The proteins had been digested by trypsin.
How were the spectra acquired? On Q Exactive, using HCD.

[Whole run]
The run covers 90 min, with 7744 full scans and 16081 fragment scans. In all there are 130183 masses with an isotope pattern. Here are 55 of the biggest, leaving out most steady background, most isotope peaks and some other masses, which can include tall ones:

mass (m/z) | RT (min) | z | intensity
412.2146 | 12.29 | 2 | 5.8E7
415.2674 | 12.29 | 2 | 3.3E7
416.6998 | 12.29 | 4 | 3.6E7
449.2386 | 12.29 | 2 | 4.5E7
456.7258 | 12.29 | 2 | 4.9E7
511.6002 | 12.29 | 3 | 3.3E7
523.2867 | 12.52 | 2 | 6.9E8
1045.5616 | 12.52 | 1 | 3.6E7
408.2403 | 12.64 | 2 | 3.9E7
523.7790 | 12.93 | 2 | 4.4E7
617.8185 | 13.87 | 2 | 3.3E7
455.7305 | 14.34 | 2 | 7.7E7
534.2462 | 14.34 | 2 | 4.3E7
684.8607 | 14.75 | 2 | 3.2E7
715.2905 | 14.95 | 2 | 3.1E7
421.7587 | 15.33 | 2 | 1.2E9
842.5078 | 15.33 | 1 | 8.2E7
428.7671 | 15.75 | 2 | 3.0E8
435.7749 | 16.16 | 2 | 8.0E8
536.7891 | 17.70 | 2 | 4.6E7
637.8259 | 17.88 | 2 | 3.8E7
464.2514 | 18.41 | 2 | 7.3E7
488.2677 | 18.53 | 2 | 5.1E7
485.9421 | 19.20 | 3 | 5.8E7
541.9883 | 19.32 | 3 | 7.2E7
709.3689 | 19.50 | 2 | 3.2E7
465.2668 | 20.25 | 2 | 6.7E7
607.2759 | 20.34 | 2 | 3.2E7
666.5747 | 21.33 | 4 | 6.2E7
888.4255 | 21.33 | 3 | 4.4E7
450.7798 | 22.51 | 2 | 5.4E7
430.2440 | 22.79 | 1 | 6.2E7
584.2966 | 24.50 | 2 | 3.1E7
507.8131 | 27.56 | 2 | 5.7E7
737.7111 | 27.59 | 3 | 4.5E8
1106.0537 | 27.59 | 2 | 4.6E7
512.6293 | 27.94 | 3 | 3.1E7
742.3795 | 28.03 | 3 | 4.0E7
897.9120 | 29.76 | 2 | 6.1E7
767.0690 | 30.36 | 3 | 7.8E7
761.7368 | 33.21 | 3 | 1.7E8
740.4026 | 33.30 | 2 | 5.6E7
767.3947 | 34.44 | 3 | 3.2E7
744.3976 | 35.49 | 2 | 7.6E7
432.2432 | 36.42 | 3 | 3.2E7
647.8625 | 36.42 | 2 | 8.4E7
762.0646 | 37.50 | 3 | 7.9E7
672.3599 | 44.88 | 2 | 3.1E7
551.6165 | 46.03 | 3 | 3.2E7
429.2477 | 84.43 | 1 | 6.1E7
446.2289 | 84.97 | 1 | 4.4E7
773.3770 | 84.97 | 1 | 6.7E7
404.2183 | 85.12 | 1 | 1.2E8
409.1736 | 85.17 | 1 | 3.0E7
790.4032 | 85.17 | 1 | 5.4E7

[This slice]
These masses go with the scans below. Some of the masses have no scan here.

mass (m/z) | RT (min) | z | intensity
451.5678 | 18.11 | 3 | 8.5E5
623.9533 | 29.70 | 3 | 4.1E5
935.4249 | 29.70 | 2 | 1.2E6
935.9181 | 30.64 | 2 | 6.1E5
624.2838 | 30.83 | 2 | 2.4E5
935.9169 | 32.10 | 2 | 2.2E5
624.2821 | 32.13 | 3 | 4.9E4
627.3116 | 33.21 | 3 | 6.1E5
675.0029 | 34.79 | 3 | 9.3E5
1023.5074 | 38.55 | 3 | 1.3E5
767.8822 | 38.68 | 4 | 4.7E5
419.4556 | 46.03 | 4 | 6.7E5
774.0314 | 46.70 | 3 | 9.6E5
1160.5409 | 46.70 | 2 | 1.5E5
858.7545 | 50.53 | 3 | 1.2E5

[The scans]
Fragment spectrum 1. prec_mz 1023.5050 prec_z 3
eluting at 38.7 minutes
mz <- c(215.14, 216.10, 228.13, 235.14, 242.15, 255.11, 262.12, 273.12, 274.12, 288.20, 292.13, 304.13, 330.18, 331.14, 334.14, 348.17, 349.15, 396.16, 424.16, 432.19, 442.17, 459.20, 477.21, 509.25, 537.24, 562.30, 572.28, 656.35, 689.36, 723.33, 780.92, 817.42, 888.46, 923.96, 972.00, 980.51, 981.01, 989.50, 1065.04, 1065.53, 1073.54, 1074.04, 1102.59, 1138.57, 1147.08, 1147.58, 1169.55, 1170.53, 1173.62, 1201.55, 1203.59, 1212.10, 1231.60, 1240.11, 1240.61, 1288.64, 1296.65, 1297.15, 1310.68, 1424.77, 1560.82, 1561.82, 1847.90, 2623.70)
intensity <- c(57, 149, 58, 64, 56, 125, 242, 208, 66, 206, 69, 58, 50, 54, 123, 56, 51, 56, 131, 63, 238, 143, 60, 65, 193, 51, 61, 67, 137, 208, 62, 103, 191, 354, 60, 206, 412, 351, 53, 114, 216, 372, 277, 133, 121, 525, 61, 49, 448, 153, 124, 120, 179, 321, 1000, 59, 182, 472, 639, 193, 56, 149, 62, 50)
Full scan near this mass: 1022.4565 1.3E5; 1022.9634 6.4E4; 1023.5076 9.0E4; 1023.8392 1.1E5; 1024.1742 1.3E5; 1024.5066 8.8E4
Peaks accounted for: y2 +LR (288.20); y6 (689.36); y7 +Q (817.42); y8 +A (888.46); y9 +T (989.50); y10 +L (1102.59); y11 +A (1173.62); y12 +H (1310.68); y14 +HI (1560.82); y14(2+) (780.92); y17(2+) +GND (923.96); y18(2+) +L (980.51); y19(2+) +W (1073.54); y20(2+) +F (1147.08); y22(2+) +GE (1240.11); y23(2+) +L (1296.65); b3 +GFG (262.12); b4 +S (349.15); b5 +Q (477.21); y18-NH3(2+) (972.00); y19-NH3(2+) (1065.04); y20-NH3(2+) (1138.57); y22-NH3(2+) (1231.60); b4-H2O (331.14); b5-H2O (459.20); b6-H2O (572.28); int(LT) (215.14); int(SQ) (216.10); int(QL) (242.15); int(GSQ-H2O) (255.11); int(GSQ) (273.12); int(FGS-H2O) (274.12); int(FGS) (292.13); int(GEF) (334.14); int(GNDH) (424.16); y18(2+) isotope (981.01); y19-NH3(2+) isotope (1065.53); y19(2+) isotope (1074.04); y23(2+) isotope (1297.15)
Peptide matches:
1. GFGSQLGEFWLGNDHIHALTAQGTNELR | confident

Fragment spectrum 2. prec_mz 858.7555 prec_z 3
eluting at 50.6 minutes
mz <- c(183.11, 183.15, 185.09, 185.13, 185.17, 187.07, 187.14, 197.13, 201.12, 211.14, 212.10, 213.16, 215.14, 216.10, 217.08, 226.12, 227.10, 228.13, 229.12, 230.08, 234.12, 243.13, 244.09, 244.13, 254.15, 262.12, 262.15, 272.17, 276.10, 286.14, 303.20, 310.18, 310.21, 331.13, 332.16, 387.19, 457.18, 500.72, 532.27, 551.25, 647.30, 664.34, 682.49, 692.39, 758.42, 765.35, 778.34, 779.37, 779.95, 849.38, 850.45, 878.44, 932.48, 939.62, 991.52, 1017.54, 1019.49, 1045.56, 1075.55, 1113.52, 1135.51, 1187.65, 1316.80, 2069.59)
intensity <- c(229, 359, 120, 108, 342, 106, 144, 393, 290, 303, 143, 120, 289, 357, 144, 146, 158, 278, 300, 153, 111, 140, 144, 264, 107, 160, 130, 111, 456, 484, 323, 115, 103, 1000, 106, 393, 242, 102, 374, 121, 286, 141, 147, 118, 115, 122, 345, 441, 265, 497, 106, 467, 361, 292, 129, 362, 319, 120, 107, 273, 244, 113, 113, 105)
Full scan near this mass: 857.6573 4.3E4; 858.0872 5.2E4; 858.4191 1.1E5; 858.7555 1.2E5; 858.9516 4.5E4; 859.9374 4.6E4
Peaks accounted for: y3 +GVK (303.20); y5 +ND (532.27); y6 +D (647.30); y7 +M (778.34); y8 +A (849.38); y10 +GL (1019.49); b12 (1113.52)
Peptide matches:
1. GGSSLNASNDPLIVIDGLAMDNDGVK picked at isotope +2 | leaning
2. GGSSLNASN[+0.9840]DPLIVIDGLAMDNDGVK picked at isotope +1 | doubtful
3. GGSSLN[+0.9840]ASNDPLIVIDGLAMDNDGVK picked at isotope +1 | doubtful
A deamidated peptide is hard to tell from a heavier isotope of the unmodified one.

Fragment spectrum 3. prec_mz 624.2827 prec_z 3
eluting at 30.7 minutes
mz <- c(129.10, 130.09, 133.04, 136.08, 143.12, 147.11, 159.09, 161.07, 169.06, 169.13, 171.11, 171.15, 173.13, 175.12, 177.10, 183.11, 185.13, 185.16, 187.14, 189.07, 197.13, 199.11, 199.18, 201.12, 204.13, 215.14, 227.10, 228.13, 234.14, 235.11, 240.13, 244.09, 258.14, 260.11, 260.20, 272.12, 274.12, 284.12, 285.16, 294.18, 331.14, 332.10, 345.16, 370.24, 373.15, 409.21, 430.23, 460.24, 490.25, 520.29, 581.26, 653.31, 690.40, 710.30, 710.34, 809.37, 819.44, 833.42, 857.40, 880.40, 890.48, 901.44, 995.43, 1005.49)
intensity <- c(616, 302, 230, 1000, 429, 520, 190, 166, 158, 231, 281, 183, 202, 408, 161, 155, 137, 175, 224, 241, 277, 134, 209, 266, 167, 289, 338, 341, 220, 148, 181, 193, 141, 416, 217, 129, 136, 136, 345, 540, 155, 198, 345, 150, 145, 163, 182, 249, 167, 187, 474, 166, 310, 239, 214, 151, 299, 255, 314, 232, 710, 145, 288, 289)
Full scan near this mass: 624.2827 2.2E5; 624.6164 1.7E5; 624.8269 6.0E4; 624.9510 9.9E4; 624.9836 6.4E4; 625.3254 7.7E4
Peaks accounted for: y1 +K (147.11); y2 +F (294.18); y3 +D (409.21); y5 +GD (581.26); y6 +E (710.30); y8 +GL (880.40); y9 +N[+0.9840] (995.43); b2 +VQ (228.13); b3 +G (285.16); y1-H2O (129.10); y1-NH3 (130.09); int(GLC[+57.0215]) (331.14); int(C[+57.0215]GN) (332.10); immonium C(cam) (133.04)
Peptide matches:
1. VQGLC[+57.0215]GNFN[+0.9840]GLEGDDFK | fairly confident

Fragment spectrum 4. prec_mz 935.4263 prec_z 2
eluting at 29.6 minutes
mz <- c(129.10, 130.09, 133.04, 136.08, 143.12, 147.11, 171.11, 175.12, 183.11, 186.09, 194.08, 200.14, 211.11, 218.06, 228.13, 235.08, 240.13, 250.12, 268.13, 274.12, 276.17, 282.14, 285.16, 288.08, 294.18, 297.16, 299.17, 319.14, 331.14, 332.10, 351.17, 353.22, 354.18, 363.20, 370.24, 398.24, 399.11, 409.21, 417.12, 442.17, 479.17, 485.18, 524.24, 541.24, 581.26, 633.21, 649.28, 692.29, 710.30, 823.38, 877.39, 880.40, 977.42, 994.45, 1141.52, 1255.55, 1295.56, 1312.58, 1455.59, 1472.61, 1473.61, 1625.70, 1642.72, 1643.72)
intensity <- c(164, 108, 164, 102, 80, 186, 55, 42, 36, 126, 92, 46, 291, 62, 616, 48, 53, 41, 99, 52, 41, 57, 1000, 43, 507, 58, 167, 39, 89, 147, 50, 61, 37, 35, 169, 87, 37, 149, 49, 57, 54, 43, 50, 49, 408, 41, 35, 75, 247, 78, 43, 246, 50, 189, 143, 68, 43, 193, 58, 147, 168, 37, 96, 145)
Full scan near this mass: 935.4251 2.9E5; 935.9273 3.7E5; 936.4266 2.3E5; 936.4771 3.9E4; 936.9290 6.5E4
Against scan 3, the neutral mass is about 0.99 Da lighter. Shared peaks include scan 3's b2, b3, y1, y2, y3, y5, y6 and y8. Moved by the same mass: scan 3's y9 to 994.45.
Peaks accounted for: y1 +K (147.11); y2 +F (294.18); y3 +D (409.21); y4 +D (524.24); y5 +G (581.26); y6 +E (710.30); y7 +L (823.38); y8 +G (880.40); y9 +N (994.45); y10 +F (1141.52); y11 +N (1255.55); y12 +G (1312.58); y13 +C[+57.0215] (1472.61); y15 +GL (1642.72); b2 +VQ (228.13); b3 +G (285.16); b4 +L (398.24); y1-H2O (129.10); y1-NH3 (130.09); y2-H2O (276.17); y6-H2O (692.29); y9-NH3 (977.42); y12-NH3 (1295.56); y13-NH3 (1455.59); y15-NH3 (1625.70); y16-NH3(2+) (877.39); b2-NH3 (211.11); b3-NH3 (268.13); b5-NH3 (541.24); a2 (200.14); a4 (370.24); int(GL-CO) (143.12); int(GL) (171.11); int(QG) (186.09); int(C[+57.0215]G) (218.06); int(LC[+57.0215]) (274.12); int(GDD) (288.08); int(QGL) (299.17); int(GNF) (319.14); int(GLC[+57.0215]) (331.14); int(C[+57.0215]GN) (332.10); int(EGDD) (417.12); int(C[+57.0215]GNF) (479.17); immonium C(cam) (133.04); y13 isotope (1473.61); y15 isotope (1643.72)
Peptide matches:
1. VQGLC[+57.0215]GNFNGLEGDDFK | confident

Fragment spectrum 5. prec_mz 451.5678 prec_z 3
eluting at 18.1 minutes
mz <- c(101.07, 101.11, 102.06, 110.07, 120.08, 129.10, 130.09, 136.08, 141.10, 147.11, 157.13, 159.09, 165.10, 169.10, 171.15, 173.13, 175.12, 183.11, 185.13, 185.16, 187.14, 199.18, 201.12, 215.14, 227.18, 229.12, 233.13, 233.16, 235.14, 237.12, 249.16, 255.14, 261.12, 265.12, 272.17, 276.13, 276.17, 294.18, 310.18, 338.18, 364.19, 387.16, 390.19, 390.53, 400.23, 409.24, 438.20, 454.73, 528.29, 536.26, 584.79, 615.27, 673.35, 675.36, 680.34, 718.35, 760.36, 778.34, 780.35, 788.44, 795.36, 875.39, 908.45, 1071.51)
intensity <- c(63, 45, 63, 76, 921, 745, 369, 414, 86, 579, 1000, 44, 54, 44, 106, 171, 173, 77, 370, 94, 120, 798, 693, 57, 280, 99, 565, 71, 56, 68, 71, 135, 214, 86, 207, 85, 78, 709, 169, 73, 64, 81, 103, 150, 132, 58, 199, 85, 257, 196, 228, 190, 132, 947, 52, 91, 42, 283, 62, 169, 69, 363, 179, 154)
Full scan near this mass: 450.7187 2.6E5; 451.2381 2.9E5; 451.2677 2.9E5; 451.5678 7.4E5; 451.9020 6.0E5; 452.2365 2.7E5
Peaks accounted for: y1 +K (147.11); y2 +F (294.18); y5 +RDD (680.34); y6 +D (795.36); y7 +L (908.45); y7(2+) (454.73); y8 +Y (1071.51); y8(2+) (536.26); y9(2+) +P (584.79); y9(3+) (390.19); b2 +LA (185.13); b6 (673.35); y1-H2O (129.10); y1-NH3 (130.09); y2-H2O (276.17); y6-NH3 (778.34); a2 (157.13); int(DRD) (387.16); int(PYLDRD) (760.36); immonium K (101.11); immonium F (120.08); immonium Y (136.08)
Peptide matches:
1. LAPYLDRDDFK | confident

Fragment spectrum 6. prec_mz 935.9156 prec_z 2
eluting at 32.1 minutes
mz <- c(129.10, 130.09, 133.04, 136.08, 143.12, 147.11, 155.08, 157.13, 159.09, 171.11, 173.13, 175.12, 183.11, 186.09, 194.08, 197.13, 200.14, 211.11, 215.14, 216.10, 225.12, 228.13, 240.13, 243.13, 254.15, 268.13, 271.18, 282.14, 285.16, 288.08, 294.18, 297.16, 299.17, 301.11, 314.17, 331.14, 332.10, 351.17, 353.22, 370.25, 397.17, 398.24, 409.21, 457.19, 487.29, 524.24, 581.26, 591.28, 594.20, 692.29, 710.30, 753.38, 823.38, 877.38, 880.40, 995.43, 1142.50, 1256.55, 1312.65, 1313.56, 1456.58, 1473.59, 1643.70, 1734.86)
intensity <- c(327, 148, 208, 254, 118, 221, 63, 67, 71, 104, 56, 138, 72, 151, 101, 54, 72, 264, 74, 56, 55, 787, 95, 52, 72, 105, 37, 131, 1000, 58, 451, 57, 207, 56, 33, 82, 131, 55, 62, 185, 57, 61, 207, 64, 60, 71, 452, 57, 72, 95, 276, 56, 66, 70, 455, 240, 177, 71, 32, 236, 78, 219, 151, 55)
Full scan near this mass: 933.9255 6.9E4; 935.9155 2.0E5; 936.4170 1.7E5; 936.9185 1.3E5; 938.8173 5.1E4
The same neutral mass as scan 3, in a different charge state. Shared peaks include that scan's b3, y1, y2, y3, y5, y6, y8 and y9.
Peaks accounted for: y1 +K (147.11); y2 +F (294.18); y3 +D (409.21); y4 +D (524.24); y5 +G (581.26); y6 +E (710.30); y7 +L (823.38); y8 +G (880.40); y9 +N[+0.9840] (995.43); y10 +F (1142.50); y11 +N (1256.55); y12 +G (1313.56); y13 +C[+57.0215] (1473.59); y15 +GL (1643.70); b2 +VQ (228.13); b3 +G (285.16); b4 +L (398.24); y1-H2O (129.10); y1-NH3 (130.09); y6-H2O (692.29); y13-NH3 (1456.58); y16-H2O(2+) (877.38); b2-NH3 (211.11); b3-NH3 (268.13); a2 (200.14); a4 (370.25); int(GL-CO) (143.12); int(GL) (171.11); int(QG) (186.09); int(LE-CO) (215.14); int(LE-H2O) (225.12); int(LE) (243.13); int(GDD) (288.08); int(QGL) (299.17); int(GLC[+57.0215]) (331.14); int(C[+57.0215]GN) (332.10); immonium C(cam) (133.04)
Peptide matches:
1. VQGLC[+57.0215]GNFN[+0.9840]GLEGDDFK | confident

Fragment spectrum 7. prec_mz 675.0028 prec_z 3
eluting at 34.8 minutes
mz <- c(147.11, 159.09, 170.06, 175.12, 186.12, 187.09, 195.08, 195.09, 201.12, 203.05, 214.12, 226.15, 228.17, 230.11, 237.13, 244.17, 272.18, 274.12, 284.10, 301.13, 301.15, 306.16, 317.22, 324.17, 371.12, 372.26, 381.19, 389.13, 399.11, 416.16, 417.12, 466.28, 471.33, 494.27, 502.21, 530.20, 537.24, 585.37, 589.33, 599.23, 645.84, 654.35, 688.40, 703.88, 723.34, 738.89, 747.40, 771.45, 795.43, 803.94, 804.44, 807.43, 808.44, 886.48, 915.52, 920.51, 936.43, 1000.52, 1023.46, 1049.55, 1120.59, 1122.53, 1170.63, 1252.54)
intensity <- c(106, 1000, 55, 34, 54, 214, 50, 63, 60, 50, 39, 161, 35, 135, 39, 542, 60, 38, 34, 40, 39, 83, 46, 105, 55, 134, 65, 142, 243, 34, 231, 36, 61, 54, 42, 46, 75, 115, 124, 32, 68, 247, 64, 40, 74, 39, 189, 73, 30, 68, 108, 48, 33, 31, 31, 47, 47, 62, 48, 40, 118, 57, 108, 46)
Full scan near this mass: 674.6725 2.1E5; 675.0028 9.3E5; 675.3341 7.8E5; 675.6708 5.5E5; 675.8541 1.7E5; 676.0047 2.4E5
Peaks accounted for: y1 +K (147.11); y2 +P (244.17); y3 +K (372.26); y4 +V (471.33); y5 +N (585.37); y6 +W (771.45); y7 +D (886.48); y8 +N (1000.52); y10 +GL (1170.63); y11(2+) +H (654.35); y12(2+) +V (703.88); y13(2+) +S (747.40); y14(2+) +I (803.94); b3 +C[+39.9949]SW (417.12); b4 +I (530.20); b9 (1023.46); b11 +ND (1252.54); y2-H2O (226.15); y11-NH3(2+) (645.84); y13-NH3(2+) (738.89); y14-NH3(2+) (795.43); b3-H2O (399.11); b5-H2O (599.23); a2 (203.05); a3 (389.13); a4 (502.21); int(NV-CO) (186.12); int(HG) (195.09); int(IS) (201.12); int(NV) (214.12); int(VK) (228.17); int(VH) (237.13); int(SW) (274.12); int(WN) (301.13); int(SVH-H2O) (306.16); int(SVH) (324.17); int(SVHG) (381.19); int(NDW) (416.16); immonium W (159.09); y14(2+) isotope (804.44)
Peptide matches:
1. C[+39.9949]SWISVHGLNDWNVKPK | leaning

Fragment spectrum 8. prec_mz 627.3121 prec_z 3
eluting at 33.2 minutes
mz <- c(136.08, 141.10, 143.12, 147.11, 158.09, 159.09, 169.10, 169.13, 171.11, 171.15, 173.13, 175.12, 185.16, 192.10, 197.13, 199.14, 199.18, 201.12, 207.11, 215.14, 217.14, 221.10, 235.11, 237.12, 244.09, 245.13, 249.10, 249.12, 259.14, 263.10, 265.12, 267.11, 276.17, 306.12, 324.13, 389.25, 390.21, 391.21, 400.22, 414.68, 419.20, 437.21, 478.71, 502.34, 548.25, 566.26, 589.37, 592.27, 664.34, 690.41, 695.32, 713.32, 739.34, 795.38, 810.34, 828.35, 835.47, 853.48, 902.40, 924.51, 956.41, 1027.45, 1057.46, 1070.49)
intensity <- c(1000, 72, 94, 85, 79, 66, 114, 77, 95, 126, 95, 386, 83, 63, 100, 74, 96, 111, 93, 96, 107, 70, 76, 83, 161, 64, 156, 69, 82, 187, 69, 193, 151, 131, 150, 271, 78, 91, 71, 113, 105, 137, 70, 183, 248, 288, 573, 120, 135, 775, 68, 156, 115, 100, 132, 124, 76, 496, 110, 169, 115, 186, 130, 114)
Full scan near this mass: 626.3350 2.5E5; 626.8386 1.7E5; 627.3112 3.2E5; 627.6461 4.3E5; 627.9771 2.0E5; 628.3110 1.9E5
Peaks accounted for: y1 +R (175.12); y2 +T (276.17); y3 +L (389.25); y4 +L (502.34); y5 +S (589.37); y6 +T (690.41); y7 +Y (853.48); y8 +A (924.51); b2 +EH (267.11); b3 +G (324.13); b4 +L (437.21); b5 +E (566.26); b6 +F (713.32); b7 +D (828.35); b7(2+) (414.68); b8 +Q (956.41); b8(2+) (478.71); b9 +A (1027.45); y1-NH3 (158.09); y2-NH3 (259.14); y7-H2O (835.47); b2-H2O (249.10); b3-H2O (306.12); b4-H2O (419.20); b5-H2O (548.25); b6-H2O (695.32); b7-H2O (810.34); int(GL-CO) (143.12); int(GL) (171.11); int(SL-CO) (173.13); int(LT-H2O) (197.13); int(SL) (201.12); int(AY-CO) (207.11); int(LT) (215.14); int(AY) (235.11); int(YT-CO) (237.12); int(DQ) (244.09); int(FD) (263.10); int(YT) (265.12); immonium Y (136.08)
Peptide matches:
1. EHGLEFDQAYTSLLTR | confident

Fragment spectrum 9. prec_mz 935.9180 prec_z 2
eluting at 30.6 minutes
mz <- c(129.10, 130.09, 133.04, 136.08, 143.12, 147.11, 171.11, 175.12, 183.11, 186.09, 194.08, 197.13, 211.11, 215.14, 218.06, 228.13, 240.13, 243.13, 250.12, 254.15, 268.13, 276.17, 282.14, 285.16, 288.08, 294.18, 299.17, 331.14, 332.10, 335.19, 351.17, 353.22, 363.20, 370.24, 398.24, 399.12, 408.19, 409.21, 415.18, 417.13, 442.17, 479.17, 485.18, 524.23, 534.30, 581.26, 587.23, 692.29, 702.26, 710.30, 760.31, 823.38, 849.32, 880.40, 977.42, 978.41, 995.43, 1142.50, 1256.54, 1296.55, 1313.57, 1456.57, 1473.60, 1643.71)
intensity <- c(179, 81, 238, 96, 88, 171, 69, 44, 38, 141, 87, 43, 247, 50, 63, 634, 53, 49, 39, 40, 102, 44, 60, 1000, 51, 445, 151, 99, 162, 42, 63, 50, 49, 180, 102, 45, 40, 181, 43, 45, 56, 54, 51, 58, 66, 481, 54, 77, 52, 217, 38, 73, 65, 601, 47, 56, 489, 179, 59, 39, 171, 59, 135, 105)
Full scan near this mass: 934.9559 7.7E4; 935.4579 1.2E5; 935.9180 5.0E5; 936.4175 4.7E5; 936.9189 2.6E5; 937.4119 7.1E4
Same precursor as scan 6, but 2 min earlier. Shared peaks include scan 6's y7, y8, y9, y10, y11, y12, y13 and y15.
Peaks accounted for: y1 +K (147.11); y2 +F (294.18); y3 +D (409.21); y4 +D (524.23); y5 +G (581.26); y6 +E (710.30); y7 +L (823.38); y8 +G (880.40); y9 +N[+0.9840] (995.43); y10 +F (1142.50); y11 +N (1256.54); y12 +G (1313.57); y13 +C[+57.0215] (1473.60); y15 +GL (1643.71); b2 +VQ (228.13); b3 +G (285.16); b4 +L (398.24); y1-H2O (129.10); y1-NH3 (130.09); y2-H2O (276.17); y6-H2O (692.29); y9-H2O (977.42); y9-NH3 (978.41); y12-NH3 (1296.55); y13-NH3 (1456.57); b2-NH3 (211.11); b3-NH3 (268.13); a4 (370.24); int(GL-CO) (143.12); int(GL) (171.11); int(QG) (186.09); int(LE-CO) (215.14); int(C[+57.0215]G) (218.06); int(LE) (243.13); int(GDD) (288.08); int(QGL) (299.17); int(GLC[+57.0215]) (331.14); int(C[+57.0215]GN) (332.10); int(N[+0.9840]GLE) (415.18); int(EGDD) (417.13); int(C[+57.0215]GNF) (479.17); immonium C(cam) (133.04)
Peptide matches:
1. VQGLC[+57.0215]GNFN[+0.9840]GLEGDDFK | confident

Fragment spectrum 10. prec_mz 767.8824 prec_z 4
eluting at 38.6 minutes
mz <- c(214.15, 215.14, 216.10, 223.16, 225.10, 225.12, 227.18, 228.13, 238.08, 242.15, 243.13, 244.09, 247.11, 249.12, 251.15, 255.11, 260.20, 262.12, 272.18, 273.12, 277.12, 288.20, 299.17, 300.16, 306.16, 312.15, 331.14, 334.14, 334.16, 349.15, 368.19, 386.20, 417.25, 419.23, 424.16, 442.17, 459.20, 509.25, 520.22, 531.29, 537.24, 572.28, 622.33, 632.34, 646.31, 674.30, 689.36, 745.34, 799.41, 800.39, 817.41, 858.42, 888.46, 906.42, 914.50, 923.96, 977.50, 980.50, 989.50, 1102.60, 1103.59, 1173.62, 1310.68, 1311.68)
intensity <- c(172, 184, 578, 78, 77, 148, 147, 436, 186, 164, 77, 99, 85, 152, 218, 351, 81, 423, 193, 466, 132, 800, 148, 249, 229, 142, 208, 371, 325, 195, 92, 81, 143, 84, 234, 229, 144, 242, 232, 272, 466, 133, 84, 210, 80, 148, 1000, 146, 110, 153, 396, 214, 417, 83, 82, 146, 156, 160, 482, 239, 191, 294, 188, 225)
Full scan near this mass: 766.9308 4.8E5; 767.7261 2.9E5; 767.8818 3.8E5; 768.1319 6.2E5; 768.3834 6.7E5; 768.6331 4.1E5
Same neutral mass as scan 1, at another charge and at about the same time. Shared peaks include that scan's y7, y8, y9, y10, y11, y12, y17(2+) and y18(2+).
Peaks accounted for: y2 +LR (288.20); y3 +E (417.25); y4 +N (531.29); y5 +T (632.34); y6 +G (689.36); y7 +Q (817.41); y8 +A (888.46); y9 +T (989.50); y10 +L (1102.60); y11 +A (1173.62); y12 +H (1310.68); y17(2+) (923.96); y18(2+) +L (980.50); b3 +GFG (262.12); b4 +S (349.15); y7-H2O (799.41); y7-NH3 (800.39); b4-H2O (331.14); b5-H2O (459.20); b6-H2O (572.28); int(QL-CO) (214.15); int(LT) (215.14); int(SQ) (216.10); int(HI-CO) (223.16); int(EL-H2O) (225.12); int(QL) (242.15); int(EL) (243.13); int(NE) (244.09); int(EF-CO) (249.12); int(HI) (251.15); int(GSQ-H2O) (255.11); int(GSQ) (273.12); int(EF) (277.12); int(QLG) (299.17); int(LGE) (300.16); int(FW-CO) (306.16); int(GEF) (334.14); int(FW) (334.16); int(GSQL) (386.20); int(GNDH) (424.16); int(GEFW) (520.22); y12 isotope (1311.68)
Peptide matches:
1. GFGSQLGEFWLGNDHIHALTAQGTNELR | confident

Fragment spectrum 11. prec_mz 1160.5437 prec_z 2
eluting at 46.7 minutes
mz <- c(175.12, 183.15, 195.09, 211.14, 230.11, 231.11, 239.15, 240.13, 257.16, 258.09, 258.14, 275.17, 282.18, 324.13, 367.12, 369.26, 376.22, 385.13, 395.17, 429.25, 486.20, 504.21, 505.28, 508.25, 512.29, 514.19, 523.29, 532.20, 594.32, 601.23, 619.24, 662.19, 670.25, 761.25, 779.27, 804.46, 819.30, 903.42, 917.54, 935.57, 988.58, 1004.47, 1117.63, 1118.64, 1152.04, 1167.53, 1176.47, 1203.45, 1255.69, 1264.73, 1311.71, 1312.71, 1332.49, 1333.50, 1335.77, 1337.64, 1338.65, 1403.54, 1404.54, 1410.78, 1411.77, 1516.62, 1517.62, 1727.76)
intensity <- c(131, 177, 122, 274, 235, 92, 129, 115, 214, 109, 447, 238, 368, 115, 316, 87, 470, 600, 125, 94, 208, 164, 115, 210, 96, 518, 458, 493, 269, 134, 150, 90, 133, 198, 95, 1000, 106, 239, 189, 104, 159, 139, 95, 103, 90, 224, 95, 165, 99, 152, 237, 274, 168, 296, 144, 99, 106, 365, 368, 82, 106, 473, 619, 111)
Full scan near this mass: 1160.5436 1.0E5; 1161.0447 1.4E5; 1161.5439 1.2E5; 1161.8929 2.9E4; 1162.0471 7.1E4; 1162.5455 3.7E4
Peaks accounted for: y2 +QK (275.17); y3 +T (376.22); y4 +F (523.29); y5 +A (594.32); y7 +PL (804.46); y8 +L (917.54); y9 +A (988.58); y10 +E (1117.63); y12 +GH (1311.71); y13 +V (1410.78); b4 (385.13); b5 +F (532.20); b6 +S (619.24); b7 +C[+57.0215] (779.27); b11 (1203.45); b12 +E (1332.49); b13 +A (1403.54); b14 +L (1516.62); y2-H2O (257.16); y2-NH3 (258.14); y4-H2O (505.28); b4-H2O (367.12); b5-H2O (514.19); b6-H2O (601.23); b7-H2O (761.25); a5 (504.21); int(LP-CO) (183.15); int(GH) (195.09); int(LP) (211.14); int(TQ) (230.11); int(ALP) (282.18); int(GHE) (324.13); int(GHEA) (395.17); int(PLAF) (429.25); y10 isotope (1118.64); y12 isotope (1312.71); b13 isotope (1404.54); y13 isotope (1411.77); b14 isotope (1517.62)
Peptide matches:
1. [-17.0265]-QGDTFSC[+57.0215]MVGHEALPLAFTQK | confident

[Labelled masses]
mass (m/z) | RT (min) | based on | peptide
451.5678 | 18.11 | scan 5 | LAPYLDRDDFK
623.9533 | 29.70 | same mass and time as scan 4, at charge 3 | VQGLC[+57.0215]GNFNGLEGDDFK
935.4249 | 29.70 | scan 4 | VQGLC[+57.0215]GNFNGLEGDDFK
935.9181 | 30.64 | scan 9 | VQGLC[+57.0215]GNFN[+0.9840]GLEGDDFK
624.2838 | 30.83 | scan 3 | VQGLC[+57.0215]GNFN[+0.9840]GLEGDDFK
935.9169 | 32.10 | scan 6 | VQGLC[+57.0215]GNFN[+0.9840]GLEGDDFK
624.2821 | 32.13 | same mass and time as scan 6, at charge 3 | VQGLC[+57.0215]GNFN[+0.9840]GLEGDDFK
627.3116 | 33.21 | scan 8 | EHGLEFDQAYTSLLTR
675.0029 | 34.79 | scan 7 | C[+39.9949]SWISVHGLNDWNVKPK (uncertain)
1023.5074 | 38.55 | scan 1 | GFGSQLGEFWLGNDHIHALTAQGTNELR
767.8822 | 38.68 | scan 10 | GFGSQLGEFWLGNDHIHALTAQGTNELR
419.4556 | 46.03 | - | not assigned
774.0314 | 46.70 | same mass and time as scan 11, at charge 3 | [-17.0265]-QGDTFSC[+57.0215]MVGHEALPLAFTQK
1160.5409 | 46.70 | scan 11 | [-17.0265]-QGDTFSC[+57.0215]MVGHEALPLAFTQK
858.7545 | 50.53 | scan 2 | GGSSLNASNDPLIVIDGLAMDNDGVK picked at isotope +2 (uncertain)